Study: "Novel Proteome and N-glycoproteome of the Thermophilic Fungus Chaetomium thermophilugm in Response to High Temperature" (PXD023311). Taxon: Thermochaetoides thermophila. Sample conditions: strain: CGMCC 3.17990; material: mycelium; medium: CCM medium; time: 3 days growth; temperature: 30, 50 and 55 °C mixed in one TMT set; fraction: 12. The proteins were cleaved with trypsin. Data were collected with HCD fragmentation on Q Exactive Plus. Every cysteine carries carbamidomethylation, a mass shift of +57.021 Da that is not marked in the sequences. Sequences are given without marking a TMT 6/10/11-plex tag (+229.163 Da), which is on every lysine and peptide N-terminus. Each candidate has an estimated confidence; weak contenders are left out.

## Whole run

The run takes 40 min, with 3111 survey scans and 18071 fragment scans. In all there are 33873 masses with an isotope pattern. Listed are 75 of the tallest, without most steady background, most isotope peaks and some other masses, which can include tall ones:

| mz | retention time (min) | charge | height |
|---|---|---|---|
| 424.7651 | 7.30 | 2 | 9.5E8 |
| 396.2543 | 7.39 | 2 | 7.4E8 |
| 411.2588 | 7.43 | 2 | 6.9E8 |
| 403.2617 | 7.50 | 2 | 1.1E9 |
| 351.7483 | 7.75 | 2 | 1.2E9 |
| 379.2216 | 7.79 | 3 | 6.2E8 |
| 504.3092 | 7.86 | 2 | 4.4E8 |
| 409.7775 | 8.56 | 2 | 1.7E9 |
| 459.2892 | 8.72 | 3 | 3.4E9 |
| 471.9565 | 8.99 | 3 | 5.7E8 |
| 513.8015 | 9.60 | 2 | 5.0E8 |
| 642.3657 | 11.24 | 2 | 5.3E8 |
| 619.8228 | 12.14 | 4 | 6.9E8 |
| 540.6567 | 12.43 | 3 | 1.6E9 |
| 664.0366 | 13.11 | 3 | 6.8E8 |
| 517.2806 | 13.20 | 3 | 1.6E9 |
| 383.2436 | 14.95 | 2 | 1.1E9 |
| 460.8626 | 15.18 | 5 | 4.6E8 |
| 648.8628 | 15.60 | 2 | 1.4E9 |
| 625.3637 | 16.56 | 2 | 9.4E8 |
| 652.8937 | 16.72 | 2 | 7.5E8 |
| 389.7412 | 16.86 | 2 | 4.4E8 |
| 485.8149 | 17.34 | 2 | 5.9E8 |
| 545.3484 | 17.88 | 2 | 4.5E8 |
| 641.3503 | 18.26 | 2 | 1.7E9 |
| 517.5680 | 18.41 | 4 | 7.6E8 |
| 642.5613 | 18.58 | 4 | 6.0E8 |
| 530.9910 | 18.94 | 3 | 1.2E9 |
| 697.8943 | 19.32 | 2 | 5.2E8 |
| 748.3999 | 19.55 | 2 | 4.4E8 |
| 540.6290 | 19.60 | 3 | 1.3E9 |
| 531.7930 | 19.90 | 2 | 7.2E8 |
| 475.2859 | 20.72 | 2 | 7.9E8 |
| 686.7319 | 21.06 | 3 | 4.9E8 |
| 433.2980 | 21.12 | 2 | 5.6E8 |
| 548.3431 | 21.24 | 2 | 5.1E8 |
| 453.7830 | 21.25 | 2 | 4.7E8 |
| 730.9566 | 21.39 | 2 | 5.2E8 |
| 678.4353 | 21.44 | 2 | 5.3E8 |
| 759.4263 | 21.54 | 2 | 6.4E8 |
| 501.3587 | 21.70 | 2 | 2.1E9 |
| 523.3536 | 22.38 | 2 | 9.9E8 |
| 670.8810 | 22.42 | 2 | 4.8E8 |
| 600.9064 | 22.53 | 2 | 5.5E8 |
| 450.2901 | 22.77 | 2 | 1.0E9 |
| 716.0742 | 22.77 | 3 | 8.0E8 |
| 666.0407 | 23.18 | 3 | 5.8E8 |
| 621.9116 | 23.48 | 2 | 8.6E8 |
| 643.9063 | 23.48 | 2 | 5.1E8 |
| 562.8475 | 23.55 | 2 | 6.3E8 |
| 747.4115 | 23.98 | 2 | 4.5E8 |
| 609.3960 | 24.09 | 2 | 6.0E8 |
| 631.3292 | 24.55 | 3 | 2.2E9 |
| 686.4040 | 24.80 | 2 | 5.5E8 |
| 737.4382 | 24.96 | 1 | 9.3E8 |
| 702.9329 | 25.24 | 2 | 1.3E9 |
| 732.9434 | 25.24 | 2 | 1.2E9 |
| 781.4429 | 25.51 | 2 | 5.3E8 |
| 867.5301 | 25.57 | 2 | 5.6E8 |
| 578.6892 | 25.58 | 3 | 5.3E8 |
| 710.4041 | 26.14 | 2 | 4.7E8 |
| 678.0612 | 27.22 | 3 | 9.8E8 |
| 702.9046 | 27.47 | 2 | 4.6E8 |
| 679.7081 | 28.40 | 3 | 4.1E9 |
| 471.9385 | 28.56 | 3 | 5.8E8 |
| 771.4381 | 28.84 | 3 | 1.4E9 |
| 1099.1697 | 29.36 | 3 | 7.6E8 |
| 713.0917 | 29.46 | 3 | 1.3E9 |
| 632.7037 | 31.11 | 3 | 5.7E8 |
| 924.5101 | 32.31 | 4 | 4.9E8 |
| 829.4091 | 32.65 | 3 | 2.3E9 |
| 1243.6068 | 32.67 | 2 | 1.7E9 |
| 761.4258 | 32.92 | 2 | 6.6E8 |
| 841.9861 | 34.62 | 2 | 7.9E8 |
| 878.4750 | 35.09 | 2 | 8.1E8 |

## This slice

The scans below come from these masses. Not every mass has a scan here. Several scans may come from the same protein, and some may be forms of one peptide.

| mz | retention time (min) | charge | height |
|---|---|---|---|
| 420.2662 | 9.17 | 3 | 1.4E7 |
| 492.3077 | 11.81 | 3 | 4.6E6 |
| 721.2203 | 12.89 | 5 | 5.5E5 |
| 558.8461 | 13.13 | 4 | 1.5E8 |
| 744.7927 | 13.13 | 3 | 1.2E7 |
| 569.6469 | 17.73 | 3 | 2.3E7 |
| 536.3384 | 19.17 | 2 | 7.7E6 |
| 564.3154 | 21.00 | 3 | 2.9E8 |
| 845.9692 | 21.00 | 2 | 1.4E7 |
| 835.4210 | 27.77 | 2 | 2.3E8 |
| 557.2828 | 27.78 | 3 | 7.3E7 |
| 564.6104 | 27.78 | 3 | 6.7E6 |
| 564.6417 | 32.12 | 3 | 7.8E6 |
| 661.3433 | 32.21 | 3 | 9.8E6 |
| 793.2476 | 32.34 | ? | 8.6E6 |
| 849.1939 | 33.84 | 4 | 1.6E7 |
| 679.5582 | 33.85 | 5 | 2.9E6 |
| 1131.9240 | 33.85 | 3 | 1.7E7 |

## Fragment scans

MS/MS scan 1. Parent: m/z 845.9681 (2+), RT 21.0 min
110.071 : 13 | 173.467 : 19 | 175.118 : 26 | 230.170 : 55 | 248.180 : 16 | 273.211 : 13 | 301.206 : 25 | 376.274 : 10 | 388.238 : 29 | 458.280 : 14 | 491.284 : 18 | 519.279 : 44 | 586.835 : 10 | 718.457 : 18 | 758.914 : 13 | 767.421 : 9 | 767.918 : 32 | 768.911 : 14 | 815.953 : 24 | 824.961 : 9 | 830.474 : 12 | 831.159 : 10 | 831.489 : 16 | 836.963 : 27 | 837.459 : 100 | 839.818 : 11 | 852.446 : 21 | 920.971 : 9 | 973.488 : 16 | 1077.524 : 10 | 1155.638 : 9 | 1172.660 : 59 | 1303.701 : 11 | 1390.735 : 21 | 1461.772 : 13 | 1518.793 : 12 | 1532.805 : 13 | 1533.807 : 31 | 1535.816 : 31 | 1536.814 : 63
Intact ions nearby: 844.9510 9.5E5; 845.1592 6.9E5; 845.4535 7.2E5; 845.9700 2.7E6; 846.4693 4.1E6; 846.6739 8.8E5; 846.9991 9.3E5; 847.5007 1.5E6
Peak identities: 175.118 -> y1 +R, 718.457 -> y3 +WK, 1172.660 -> y7, 586.835 -> y7^2, 1303.701 -> y8 +M, 1390.735 -> y9 +S, 301.206 -> b1 +A, 388.238 -> b2 +S, 519.279 -> b3 +M, 973.488 -> b7, 758.914 -> b9^2 +WK, 830.474 -> y4-17, 1155.638 -> y7-17, 273.211 -> a1, 491.284 -> a3, 836.963 -> precursor-18^2, 837.459 -> precursor-17^2, 230.170 -> intact tag
Putative peptide: ASMPLDEWKR
ID confidence: high, 99%
Protein: Elongation factor 1-gamma-like protein (CTHT_0067860, G0SGX0, Chaetomium thermophilum)

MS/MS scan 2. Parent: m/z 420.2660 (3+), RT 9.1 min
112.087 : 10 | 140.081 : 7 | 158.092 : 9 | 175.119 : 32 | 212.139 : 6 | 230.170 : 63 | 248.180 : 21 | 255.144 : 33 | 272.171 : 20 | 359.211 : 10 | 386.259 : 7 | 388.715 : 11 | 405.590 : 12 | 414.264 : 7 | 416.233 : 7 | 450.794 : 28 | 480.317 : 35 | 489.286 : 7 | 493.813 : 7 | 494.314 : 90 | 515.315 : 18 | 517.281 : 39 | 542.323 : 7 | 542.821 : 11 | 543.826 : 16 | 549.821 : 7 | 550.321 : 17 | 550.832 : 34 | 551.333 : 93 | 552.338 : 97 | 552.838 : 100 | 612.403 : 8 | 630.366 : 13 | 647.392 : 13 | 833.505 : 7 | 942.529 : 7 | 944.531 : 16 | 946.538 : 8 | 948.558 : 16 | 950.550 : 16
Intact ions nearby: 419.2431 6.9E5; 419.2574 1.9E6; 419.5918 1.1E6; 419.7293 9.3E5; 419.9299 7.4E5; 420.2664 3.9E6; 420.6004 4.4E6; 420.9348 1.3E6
Peak identities: 175.119 -> y1 +R, 272.171 -> y2 +P, 450.794 -> y6^2, 359.211 -> b1 +E, 416.233 -> b2 +G, 517.281 -> b3 +T, 630.366 -> b4 +I, 494.314 -> b5^2 +K, 158.092 -> y1-17, 255.144 -> y2-17, 612.403 -> y3-17, 489.286 -> a3, 414.264 -> precursor-18^3, 112.087 -> immonium R-17, 230.170 -> intact tag
Putative peptide: EGTIKPR
ID confidence: high, 99%
Protein: ATP citrate synthase (CTHT_0015950, G0S246, Chaetomium thermophilum)

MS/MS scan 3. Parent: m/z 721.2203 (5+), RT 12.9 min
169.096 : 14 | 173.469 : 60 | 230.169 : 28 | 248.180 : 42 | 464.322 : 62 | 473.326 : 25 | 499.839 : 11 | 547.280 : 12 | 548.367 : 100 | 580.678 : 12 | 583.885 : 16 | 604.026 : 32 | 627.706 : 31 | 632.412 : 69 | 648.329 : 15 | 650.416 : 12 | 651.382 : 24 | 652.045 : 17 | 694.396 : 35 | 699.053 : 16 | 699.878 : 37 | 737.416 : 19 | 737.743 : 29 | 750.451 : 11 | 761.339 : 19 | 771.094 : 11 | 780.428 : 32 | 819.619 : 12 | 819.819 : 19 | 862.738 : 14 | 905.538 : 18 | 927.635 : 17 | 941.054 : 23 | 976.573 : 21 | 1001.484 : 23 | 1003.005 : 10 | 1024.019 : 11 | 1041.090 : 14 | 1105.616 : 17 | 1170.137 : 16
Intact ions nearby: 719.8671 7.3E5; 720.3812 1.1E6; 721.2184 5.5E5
Peak identities: 473.326 -> y2 +PK, 927.635 -> y4 +PK, 464.322 -> y4^2, 499.839 -> y5^2 +A, 548.367 -> y6^2 +P, 583.885 -> y7^2 +A, 632.412 -> y8^2 +P, 750.451 -> b7^2, 905.538 -> b11^2, 604.026 -> b11^3, 941.054 -> b12^2 +A, 627.706 -> b12^3, 976.573 -> b13^2 +A, 651.382 -> b13^3, 1041.090 -> b14^2 +E, 694.396 -> b14^3, 1105.616 -> b15^2 +E, 737.416 -> b15^3, 1170.137 -> b16^2 +E, 780.428 -> b16^3, 169.096 -> int. AP, 230.169 -> intact tag
Putative peptide: EAPKKEEAPAAAAEEEPAPAPKPK
ID confidence: high, 99%
Protein: Elongation factor 1-gamma-like protein (CTHT_0067860, G0SGX0, Chaetomium thermophilum)

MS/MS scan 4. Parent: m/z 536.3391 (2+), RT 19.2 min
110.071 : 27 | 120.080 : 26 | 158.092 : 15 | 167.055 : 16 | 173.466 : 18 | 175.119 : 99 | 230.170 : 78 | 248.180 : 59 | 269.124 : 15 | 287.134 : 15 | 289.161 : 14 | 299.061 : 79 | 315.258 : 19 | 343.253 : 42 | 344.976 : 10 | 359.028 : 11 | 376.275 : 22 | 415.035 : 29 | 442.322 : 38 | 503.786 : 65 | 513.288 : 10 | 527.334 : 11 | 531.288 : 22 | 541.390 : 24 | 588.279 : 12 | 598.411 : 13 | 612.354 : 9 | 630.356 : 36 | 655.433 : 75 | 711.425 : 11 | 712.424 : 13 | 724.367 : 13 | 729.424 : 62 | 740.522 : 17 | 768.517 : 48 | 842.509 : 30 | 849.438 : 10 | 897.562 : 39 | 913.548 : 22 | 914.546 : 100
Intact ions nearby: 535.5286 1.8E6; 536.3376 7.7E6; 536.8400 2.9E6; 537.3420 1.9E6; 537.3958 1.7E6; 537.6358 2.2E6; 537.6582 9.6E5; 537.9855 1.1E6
Peak identities: 175.119 -> y1 +R, 531.288 -> y5, 630.356 -> y6 +V, 729.424 -> y7 +V, 343.253 -> b1 +L, 442.322 -> b2 +V, 541.390 -> b3 +V, 598.411 -> b4 +G, 655.433 -> b5 +G, 768.517 -> b6 +I, 897.562 -> b7 +E, 158.092 -> y1-17, 287.134 -> y2-17, 315.258 -> a1, 740.522 -> a6, 527.334 -> precursor-18^2, 230.170 -> intact tag
Putative peptide: LVVGGIER
ID confidence: high, 99%
Protein: Lysyl-tRNA synthetase (CTHT_0073570, G0SHW1, Chaetomium thermophilum)

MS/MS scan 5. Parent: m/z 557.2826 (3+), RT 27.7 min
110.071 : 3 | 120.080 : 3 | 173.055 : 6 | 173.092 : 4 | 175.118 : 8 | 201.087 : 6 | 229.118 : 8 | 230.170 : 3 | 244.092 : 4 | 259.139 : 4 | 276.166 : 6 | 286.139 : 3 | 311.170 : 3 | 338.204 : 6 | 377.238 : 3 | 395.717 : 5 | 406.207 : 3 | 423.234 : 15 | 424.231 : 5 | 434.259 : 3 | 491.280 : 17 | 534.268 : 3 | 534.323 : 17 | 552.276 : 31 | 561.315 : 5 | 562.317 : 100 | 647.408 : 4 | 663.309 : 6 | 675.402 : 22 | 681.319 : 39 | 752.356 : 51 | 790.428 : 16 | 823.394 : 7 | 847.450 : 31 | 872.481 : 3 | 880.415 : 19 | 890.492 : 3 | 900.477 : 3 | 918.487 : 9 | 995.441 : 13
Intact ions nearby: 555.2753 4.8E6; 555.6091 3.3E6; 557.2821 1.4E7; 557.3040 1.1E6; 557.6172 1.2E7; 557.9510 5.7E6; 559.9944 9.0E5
Peak identities: 175.118 -> y1 +R, 276.166 -> y2 +T, 423.234 -> y3 +F, 552.276 -> y4 +E, 681.319 -> y5 +E, 752.356 -> y6 +A, 823.394 -> y7 +A, 880.415 -> y8 +G, 995.441 -> y9 +D, 377.238 -> b1 +F, 434.259 -> b2 +G, 491.280 -> b3 +G, 562.317 -> b4 +A, 675.402 -> b5 +L, 790.428 -> b6 +D, 847.450 -> b7 +G, 918.487 -> b8 +A, 259.139 -> y2-17, 406.207 -> y3-17, 534.268 -> y4-18, 663.309 -> y5-18, 900.477 -> b8-18, 534.323 -> a4, 647.408 -> a5, 890.492 -> a8, 173.055 -> int. DG, 173.092 -> int. AE-28, 201.087 -> int. AE, 229.118 -> int. LD, 244.092 -> int. DGA, 286.139 -> int. LDG, 120.080 -> immonium F, 230.170 -> intact tag
Putative peptide: FGGALDGAAEEFTR
ID confidence: high, 99%
Protein: ATP citrate synthase (CTHT_0015950, G0S246, Chaetomium thermophilum)

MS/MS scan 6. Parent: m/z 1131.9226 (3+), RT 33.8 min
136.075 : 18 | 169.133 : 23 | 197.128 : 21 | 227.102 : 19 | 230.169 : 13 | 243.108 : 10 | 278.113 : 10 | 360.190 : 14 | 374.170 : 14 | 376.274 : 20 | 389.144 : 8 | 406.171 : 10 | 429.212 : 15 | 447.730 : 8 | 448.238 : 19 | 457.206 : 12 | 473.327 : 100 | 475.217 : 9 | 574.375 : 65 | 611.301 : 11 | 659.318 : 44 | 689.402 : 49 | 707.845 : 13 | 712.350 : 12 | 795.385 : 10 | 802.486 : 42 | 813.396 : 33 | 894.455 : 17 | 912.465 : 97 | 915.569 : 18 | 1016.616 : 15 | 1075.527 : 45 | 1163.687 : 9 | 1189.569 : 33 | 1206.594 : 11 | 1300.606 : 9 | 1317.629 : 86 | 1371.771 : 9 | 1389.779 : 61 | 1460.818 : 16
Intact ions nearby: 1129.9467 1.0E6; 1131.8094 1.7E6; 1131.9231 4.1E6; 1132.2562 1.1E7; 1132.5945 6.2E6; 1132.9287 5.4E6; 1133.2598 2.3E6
Peak identities: 376.274 -> y1 +K, 473.327 -> y2 +P, 574.375 -> y3 +T, 689.402 -> y4 +D, 802.486 -> y5 +L, 915.569 -> y6 +L, 1016.616 -> y7 +T, 1163.687 -> y8 +F, 1389.779 -> y10 +PE, 1460.818 -> y11 +A, 448.238 -> b1 +W(diox), 611.301 -> b2 +Y, 712.350 -> b3 +T, 813.396 -> b4 +T, 912.465 -> b5 +V, 1075.527 -> b6 +Y, 1189.569 -> b7 +N, 1317.629 -> b8 +Q, 1371.771 -> y10-18, 795.385 -> b4-18, 894.455 -> b5-18, 1300.606 -> b8-17, 169.133 -> int. PV-28, 197.128 -> int. PV, 227.102 -> int. PE, 243.108 -> int. NQ, 278.113 -> int. YN, 360.190 -> int. PVY, 374.170 -> int. PEF, 406.171 -> int. YNQ, 475.217 -> int. PEFT, 136.075 -> immonium Y, 230.169 -> intact tag
Putative peptide: W(diox)YTTVYNQPVYSAVAPEFTLLDTPK
ID confidence: fairly high, 90%
Protein: Elongation factor 1-gamma-like protein (CTHT_0067860, G0SGX0, Chaetomium thermophilum)

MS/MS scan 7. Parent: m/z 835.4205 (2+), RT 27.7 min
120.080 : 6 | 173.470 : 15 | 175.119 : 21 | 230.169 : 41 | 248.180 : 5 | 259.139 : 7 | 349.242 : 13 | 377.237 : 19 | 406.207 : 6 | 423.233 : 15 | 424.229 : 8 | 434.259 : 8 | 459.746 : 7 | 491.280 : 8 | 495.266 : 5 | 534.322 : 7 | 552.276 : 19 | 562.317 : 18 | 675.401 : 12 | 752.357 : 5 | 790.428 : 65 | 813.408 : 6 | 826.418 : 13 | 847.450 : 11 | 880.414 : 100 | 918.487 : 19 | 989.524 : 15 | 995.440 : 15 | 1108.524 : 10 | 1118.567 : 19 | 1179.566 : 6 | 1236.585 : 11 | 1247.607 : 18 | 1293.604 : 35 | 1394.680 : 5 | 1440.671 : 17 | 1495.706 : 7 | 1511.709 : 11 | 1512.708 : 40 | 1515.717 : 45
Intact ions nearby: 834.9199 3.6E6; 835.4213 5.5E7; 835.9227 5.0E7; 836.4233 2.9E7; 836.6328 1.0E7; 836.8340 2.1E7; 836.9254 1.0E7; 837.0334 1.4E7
Same neutral mass as scan 5, at another charge and at about the same time. Shared peaks include scan 5's b7, b8, y1, y3, y4, y6, y8 and y9.
Peak identities: 175.119 -> y1 +R, 423.233 -> y3 +FT, 552.276 -> y4 +E, 752.357 -> y6 +AE, 880.414 -> y8 +GA, 995.440 -> y9 +D, 1108.524 -> y10 +L, 1179.566 -> y11 +A, 1236.585 -> y12 +G, 1293.604 -> y13 +G, 377.237 -> b1 +F, 434.259 -> b2 +G, 491.280 -> b3 +G, 562.317 -> b4 +A, 675.401 -> b5 +L, 790.428 -> b6 +D, 847.450 -> b7 +G, 918.487 -> b8 +A, 989.524 -> b9 +A, 1118.567 -> b10 +E, 1247.607 -> b11 +E, 1394.680 -> b12 +F, 259.139 -> y2-17, 406.207 -> y3-17, 349.242 -> a1, 534.322 -> a4, 826.418 -> precursor-18^2, 120.080 -> immonium F, 230.169 -> intact tag
Putative peptide: FGGALDGAAEEFTR
ID confidence: high, 99%
Protein: ATP citrate synthase (CTHT_0015950, G0S246, Chaetomium thermophilum)

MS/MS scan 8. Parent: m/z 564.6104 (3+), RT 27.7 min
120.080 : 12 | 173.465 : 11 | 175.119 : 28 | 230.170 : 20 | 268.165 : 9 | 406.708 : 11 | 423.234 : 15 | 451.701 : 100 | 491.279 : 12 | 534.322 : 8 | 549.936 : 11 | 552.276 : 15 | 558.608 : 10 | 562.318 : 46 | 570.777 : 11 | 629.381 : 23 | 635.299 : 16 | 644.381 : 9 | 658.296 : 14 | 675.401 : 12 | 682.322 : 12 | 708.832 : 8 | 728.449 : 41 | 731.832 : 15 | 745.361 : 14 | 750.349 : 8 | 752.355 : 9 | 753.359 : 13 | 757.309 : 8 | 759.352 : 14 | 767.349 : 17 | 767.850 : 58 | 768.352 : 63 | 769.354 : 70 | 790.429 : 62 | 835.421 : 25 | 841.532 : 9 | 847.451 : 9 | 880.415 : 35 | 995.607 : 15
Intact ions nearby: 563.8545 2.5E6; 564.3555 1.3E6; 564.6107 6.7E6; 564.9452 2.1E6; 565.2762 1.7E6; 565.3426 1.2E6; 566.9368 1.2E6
Peak identities: -
Putative peptide: not identified

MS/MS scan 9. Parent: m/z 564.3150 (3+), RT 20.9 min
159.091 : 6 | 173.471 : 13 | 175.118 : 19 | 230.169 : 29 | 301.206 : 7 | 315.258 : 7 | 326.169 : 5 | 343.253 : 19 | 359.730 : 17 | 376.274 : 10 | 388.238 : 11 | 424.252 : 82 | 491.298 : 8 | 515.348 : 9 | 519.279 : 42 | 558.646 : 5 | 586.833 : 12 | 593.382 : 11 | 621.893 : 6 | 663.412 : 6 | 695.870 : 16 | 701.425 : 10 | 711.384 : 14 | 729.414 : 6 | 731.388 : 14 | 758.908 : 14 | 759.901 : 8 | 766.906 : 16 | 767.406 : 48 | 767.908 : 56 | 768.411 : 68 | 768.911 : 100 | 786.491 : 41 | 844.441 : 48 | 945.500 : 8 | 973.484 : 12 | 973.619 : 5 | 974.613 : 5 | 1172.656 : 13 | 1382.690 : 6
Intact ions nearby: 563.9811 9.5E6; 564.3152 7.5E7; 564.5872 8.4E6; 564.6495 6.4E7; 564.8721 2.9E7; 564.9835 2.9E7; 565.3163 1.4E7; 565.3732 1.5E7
The same neutral mass as scan 1, in a different charge state and at about the same time. Shared peaks include that scan's b1, b2, b3, b7, b9^2, y1, y7 and y7^2.
Peak identities: 175.118 -> y1 +R, 359.730 -> y3^2 +WK, 424.252 -> y4^2 +E, 1172.656 -> y7 +PLD, 586.833 -> y7^2, 695.870 -> y9^2 +SM, 301.206 -> b1 +A, 388.238 -> b2 +S, 519.279 -> b3 +M, 729.414 -> b5 +PL, 844.441 -> b6 +D, 973.484 -> b7 +E, 758.908 -> b9^2 +WK, 515.348 -> y2-17, 701.425 -> y3-17, 945.500 -> y5-17, 326.169 -> int. PLD, 159.091 -> immonium W, 230.169 -> intact tag
Putative peptide: ASMPLDEWKR
ID confidence: high, 99%
Protein: Elongation factor 1-gamma-like protein (CTHT_0067860, G0SGX0, Chaetomium thermophilum)

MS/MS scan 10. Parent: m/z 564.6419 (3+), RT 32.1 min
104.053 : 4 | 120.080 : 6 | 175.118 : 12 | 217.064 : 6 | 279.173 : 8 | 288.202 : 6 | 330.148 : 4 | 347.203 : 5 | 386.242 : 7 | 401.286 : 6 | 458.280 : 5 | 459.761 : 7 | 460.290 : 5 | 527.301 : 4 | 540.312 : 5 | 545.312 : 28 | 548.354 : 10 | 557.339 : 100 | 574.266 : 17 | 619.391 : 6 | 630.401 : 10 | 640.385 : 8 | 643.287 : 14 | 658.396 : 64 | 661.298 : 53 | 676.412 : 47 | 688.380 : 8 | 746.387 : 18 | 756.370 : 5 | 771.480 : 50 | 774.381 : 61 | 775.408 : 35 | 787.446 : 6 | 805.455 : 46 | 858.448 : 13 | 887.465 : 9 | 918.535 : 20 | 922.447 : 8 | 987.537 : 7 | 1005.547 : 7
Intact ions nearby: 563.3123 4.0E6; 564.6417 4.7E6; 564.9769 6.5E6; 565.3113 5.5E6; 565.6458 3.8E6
Peak identities: 175.118 -> y1 +R, 288.202 -> y2 +I, 401.286 -> y3 +L, 548.354 -> y4 +F, 619.391 -> y5 +A, 676.412 -> y6 +G, 805.455 -> y7 +E, 918.535 -> y8 +I, 574.266 -> b3 +N(deam)ND, 661.298 -> b4 +S, 774.381 -> b5 +I, 887.465 -> b6 +I, 787.446 -> y7-18, 643.287 -> b4-18, 756.370 -> b5-18, 746.387 -> a5, 120.080 -> immonium F
Putative peptide: N(deam)NDSIIEGAFLIR
ID confidence: low, 50%
Not ruled out: NN(deam)DSIIEGAFLIR [low, 45%]
The doubt is over which residue is modified.
Protein: Elongation factor 1-gamma-like protein (CTHT_0067860, G0SGX0, Chaetomium thermophilum)

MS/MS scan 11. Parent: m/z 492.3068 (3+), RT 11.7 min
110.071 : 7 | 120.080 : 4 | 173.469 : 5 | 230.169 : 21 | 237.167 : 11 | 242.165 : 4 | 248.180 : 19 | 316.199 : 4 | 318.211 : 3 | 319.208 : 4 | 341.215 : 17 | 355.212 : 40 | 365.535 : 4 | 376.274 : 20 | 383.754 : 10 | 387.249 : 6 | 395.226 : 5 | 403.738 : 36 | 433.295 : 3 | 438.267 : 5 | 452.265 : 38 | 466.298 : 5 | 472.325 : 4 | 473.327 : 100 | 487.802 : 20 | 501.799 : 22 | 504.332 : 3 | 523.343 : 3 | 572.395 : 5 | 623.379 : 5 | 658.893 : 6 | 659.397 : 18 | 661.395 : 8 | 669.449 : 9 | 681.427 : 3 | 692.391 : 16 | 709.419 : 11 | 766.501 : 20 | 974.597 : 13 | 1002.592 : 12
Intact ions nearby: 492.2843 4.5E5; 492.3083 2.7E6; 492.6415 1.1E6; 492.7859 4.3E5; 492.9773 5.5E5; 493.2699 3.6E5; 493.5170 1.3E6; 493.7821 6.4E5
Peak identities: 376.274 -> y1 +K, 473.327 -> y2 +P, 237.167 -> y2^2, 572.395 -> y3 +V, 669.449 -> y4 +P, 766.501 -> y5 +P, 383.754 -> y5^2, 242.165 -> b2^2 +PR, 709.419 -> b4 +PE, 355.212 -> b4^2, 403.738 -> b5^2 +P, 452.265 -> b6^2 +P, 1002.592 -> b7 +V, 501.799 -> b7^2, 466.298 -> b2-17, 692.391 -> b4-17, 395.226 -> b5-17^2, 681.427 -> a4, 974.597 -> a7, 230.169 -> intact tag
Putative peptide: PRPEPPVPK
ID confidence: high, 99%
Protein: ATP citrate synthase (CTHT_0015950, G0S246, Chaetomium thermophilum)

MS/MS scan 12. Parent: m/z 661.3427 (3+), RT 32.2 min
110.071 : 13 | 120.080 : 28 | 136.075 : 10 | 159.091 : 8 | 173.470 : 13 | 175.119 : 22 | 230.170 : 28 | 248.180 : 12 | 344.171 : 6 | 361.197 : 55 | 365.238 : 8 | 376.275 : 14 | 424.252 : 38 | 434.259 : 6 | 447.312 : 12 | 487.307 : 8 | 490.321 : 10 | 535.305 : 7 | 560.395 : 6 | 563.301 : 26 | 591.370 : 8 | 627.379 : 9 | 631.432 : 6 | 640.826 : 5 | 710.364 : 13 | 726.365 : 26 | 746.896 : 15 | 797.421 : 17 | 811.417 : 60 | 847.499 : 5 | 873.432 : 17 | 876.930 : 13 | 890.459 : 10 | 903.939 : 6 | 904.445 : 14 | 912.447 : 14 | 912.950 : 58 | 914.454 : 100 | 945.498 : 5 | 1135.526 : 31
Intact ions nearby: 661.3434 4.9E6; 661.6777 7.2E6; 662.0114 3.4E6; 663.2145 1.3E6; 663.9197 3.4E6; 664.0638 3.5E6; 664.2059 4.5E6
Peak identities: 175.119 -> y1 +R, 361.197 -> y2 +W, 847.499 -> y4 +KE, 424.252 -> y4^2, 710.364 -> y8^2, 434.259 -> b2 +GF, 563.301 -> b3 +E, 726.365 -> b4 +Y, 873.432 -> b5 +F, 1135.526 -> b7 +FD, 746.896 -> b8^2 +K, 811.417 -> b9^2 +E, 344.171 -> y2-17, 945.498 -> y5-17, 535.305 -> a3, 487.307 -> int. KE, 120.080 -> immonium F, 136.075 -> immonium Y, 159.091 -> immonium W, 230.170 -> intact tag
Putative peptide: GFEYFFDKEWR
ID confidence: high, 99%
Protein: Elongation factor 1-gamma-like protein (CTHT_0067860, G0SGX0, Chaetomium thermophilum)

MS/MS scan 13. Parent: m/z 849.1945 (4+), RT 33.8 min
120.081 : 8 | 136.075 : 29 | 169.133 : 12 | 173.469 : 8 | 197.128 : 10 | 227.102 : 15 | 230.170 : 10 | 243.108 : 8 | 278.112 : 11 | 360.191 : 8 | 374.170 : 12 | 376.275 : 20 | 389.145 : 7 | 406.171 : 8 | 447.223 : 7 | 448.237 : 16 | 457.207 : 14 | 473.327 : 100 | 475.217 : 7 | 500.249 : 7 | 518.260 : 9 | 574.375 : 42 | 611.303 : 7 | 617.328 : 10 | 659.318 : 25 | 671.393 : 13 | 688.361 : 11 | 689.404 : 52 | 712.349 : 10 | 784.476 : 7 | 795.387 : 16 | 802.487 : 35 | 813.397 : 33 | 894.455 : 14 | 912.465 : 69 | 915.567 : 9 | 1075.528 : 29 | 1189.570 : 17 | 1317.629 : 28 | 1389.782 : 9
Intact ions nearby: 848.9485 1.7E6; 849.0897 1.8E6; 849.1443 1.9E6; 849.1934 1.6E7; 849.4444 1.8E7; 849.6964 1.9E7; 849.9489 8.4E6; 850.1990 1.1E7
The same neutral mass as scan 6, in a different charge state and at about the same time. Shared peaks include that scan's b8, y1, y2, y3, y4, y5, y6 and y10.
Peak identities: 376.275 -> y1 +K, 473.327 -> y2 +P, 574.375 -> y3 +T, 689.404 -> y4 +D, 802.487 -> y5 +L, 915.567 -> y6 +L, 1389.782 -> y10, 448.237 -> b1 +W(diox), 611.303 -> b2 +Y, 712.349 -> b3 +T, 813.397 -> b4 +T, 912.465 -> b5 +V, 1075.528 -> b6 +Y, 1189.570 -> b7 +N, 1317.629 -> b8 +Q, 671.393 -> y4-18, 784.476 -> y5-18, 795.387 -> b4-18, 894.455 -> b5-18, 169.133 -> int. PV-28, 197.128 -> int. PV, 227.102 -> int. PE, 243.108 -> int. NQ, 278.112 -> int. YN, 360.191 -> int. PVY, 374.170 -> int. PEF, 406.171 -> int. YNQ, 447.223 -> int. PVYS, 475.217 -> int. PEFT, 518.260 -> int. PVYSA, 617.328 -> int. PVYSAV, 120.081 -> immonium F, 136.075 -> immonium Y, 230.170 -> intact tag
Putative peptide: W(diox)YTTVYNQPVYSAVAPEFTLLDTPK
ID confidence: fairly high, 90%
Protein: Elongation factor 1-gamma-like protein (CTHT_0067860, G0SGX0, Chaetomium thermophilum)

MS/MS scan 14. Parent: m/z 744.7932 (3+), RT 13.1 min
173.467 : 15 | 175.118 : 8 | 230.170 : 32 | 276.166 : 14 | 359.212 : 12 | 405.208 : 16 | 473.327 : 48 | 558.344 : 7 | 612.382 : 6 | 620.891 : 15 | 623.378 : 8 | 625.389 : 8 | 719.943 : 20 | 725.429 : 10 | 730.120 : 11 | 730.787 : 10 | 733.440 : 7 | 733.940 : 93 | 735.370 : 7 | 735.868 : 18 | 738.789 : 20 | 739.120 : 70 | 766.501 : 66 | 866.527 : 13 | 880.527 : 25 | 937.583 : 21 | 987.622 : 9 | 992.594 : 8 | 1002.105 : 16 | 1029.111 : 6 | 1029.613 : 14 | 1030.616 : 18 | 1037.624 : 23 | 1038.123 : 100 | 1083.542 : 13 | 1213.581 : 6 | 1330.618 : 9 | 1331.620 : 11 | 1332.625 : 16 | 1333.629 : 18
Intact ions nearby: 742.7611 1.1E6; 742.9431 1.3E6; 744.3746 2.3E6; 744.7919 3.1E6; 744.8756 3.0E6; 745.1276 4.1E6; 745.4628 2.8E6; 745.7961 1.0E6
Against scan 11, this peptide measures about 757.46 Da heavier. Shared peaks include that scan's y2 and y5. Shifted by that mass, divided by the ion's charge: that scan's b2^2 to 620.891 (b7^2 here), b4^2 to 733.940 (b9^2 here), b7^2 to 880.527 (b12^2 here).
Peak identities: 473.327 -> y2 +PK, 766.501 -> y5 +PPV, 992.594 -> y7 +PE, 623.378 -> y9^2 +PR, 937.583 -> y13^2, 625.389 -> y13^3, 359.212 -> b1 +E, 987.622 -> b5, 620.891 -> b7^2 +PR, 733.940 -> b9^2 +PE, 880.527 -> b12^2 +PPV, 612.382 -> b7-17^2, 725.429 -> b9-17^2, 738.789 -> precursor-18^3, 739.120 -> precursor-17^3, 230.170 -> intact tag
Putative peptide: EGTIKPRPEPPVPK
ID confidence: fairly high, 90%
Protein: ATP citrate synthase (CTHT_0015950, G0S246, Chaetomium thermophilum)

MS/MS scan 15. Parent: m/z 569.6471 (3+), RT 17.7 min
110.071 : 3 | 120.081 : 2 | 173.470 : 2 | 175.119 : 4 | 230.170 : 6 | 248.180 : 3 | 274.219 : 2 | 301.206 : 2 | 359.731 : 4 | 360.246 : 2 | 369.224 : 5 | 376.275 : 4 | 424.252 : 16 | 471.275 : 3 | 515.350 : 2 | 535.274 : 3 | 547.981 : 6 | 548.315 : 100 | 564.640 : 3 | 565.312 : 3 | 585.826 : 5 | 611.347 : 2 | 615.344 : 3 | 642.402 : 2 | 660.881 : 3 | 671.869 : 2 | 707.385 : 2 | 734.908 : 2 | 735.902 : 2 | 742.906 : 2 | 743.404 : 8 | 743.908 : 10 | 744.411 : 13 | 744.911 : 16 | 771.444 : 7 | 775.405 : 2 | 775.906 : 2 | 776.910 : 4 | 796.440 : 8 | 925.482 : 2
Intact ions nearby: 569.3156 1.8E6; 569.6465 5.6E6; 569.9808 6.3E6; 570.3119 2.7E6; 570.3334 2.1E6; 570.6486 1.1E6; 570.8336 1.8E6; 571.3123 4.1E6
Relative to scan 9, this peptide measures about 16.00 Da heavier. Shared peaks include scan 9's b1, y1, y3^2 and y4^2. Shifted by that mass: that scan's b3 to 535.274.
Peak identities: 175.119 -> y1 +R, 359.731 -> y3^2 +WK, 424.252 -> y4^2 +E, 301.206 -> b1 +A, 535.274 -> b3 +SM(ox), 515.350 -> y2-17, 471.275 -> b3-64, 796.440 -> b6-64, 925.482 -> b7-64, 360.246 -> a2, 548.315 -> precursor-64^3, 230.170 -> intact tag
Putative peptide: ASM(ox)PLDEWKR
ID confidence: fairly high, 90%
Protein: Elongation factor 1-gamma-like protein (CTHT_0067860, G0SGX0, Chaetomium thermophilum)

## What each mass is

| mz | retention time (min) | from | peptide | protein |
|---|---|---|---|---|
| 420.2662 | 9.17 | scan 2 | EGTIKPR | ATP citrate synthase (G0S246) |
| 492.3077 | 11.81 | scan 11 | PRPEPPVPK | ATP citrate synthase (G0S246) |
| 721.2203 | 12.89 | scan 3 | EAPKKEEAPAAAAEEEPAPAPKPK | Elongation factor 1-gamma-like protein (G0SGX0) |
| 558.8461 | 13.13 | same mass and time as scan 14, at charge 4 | EGTIKPRPEPPVPK | ATP citrate synthase (G0S246) |
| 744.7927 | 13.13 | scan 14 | EGTIKPRPEPPVPK | ATP citrate synthase (G0S246) |
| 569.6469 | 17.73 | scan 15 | ASM(ox)PLDEWKR | Elongation factor 1-gamma-like protein (G0SGX0) |
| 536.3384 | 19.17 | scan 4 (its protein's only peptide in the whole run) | LVVGGIER | Lysyl-tRNA synthetase (G0SHW1) (rests on one peptide) |
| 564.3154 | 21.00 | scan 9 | ASMPLDEWKR | Elongation factor 1-gamma-like protein (G0SGX0) |
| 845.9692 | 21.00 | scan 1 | ASMPLDEWKR | Elongation factor 1-gamma-like protein (G0SGX0) |
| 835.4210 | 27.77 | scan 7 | FGGALDGAAEEFTR | ATP citrate synthase (G0S246) |
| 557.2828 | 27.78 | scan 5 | FGGALDGAAEEFTR | ATP citrate synthase (G0S246) |
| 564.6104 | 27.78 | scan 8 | unknown | - |
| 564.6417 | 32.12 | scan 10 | N(deam)NDSIIEGAFLIR (site uncertain) | Elongation factor 1-gamma-like protein (G0SGX0) |
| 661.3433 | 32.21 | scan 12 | GFEYFFDKEWR | Elongation factor 1-gamma-like protein (G0SGX0) |
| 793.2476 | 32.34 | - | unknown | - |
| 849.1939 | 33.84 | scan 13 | W(diox)YTTVYNQPVYSAVAPEFTLLDTPK | Elongation factor 1-gamma-like protein (G0SGX0) |
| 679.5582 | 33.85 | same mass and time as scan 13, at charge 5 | W(diox)YTTVYNQPVYSAVAPEFTLLDTPK | Elongation factor 1-gamma-like protein (G0SGX0) |
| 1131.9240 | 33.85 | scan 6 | W(diox)YTTVYNQPVYSAVAPEFTLLDTPK | Elongation factor 1-gamma-like protein (G0SGX0) |

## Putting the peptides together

- Scans 1, 3, 6, 9, 10, 12, 13 and 15: 5 peptides of Elongation factor 1-gamma-like protein (CTHT_0067860, G0SGX0, Chaetomium thermophilum). These scans cover residues 169-179, 188-212, 231-254, 263-272 and 342-354 of its 413 residues.
- Scans 2, 5, 7, 11 and 14: 4 peptides of ATP citrate synthase (CTHT_0015950, G0S246, Chaetomium thermophilum). These scans cover residues 352-365 and 480-493 of its 659 residues.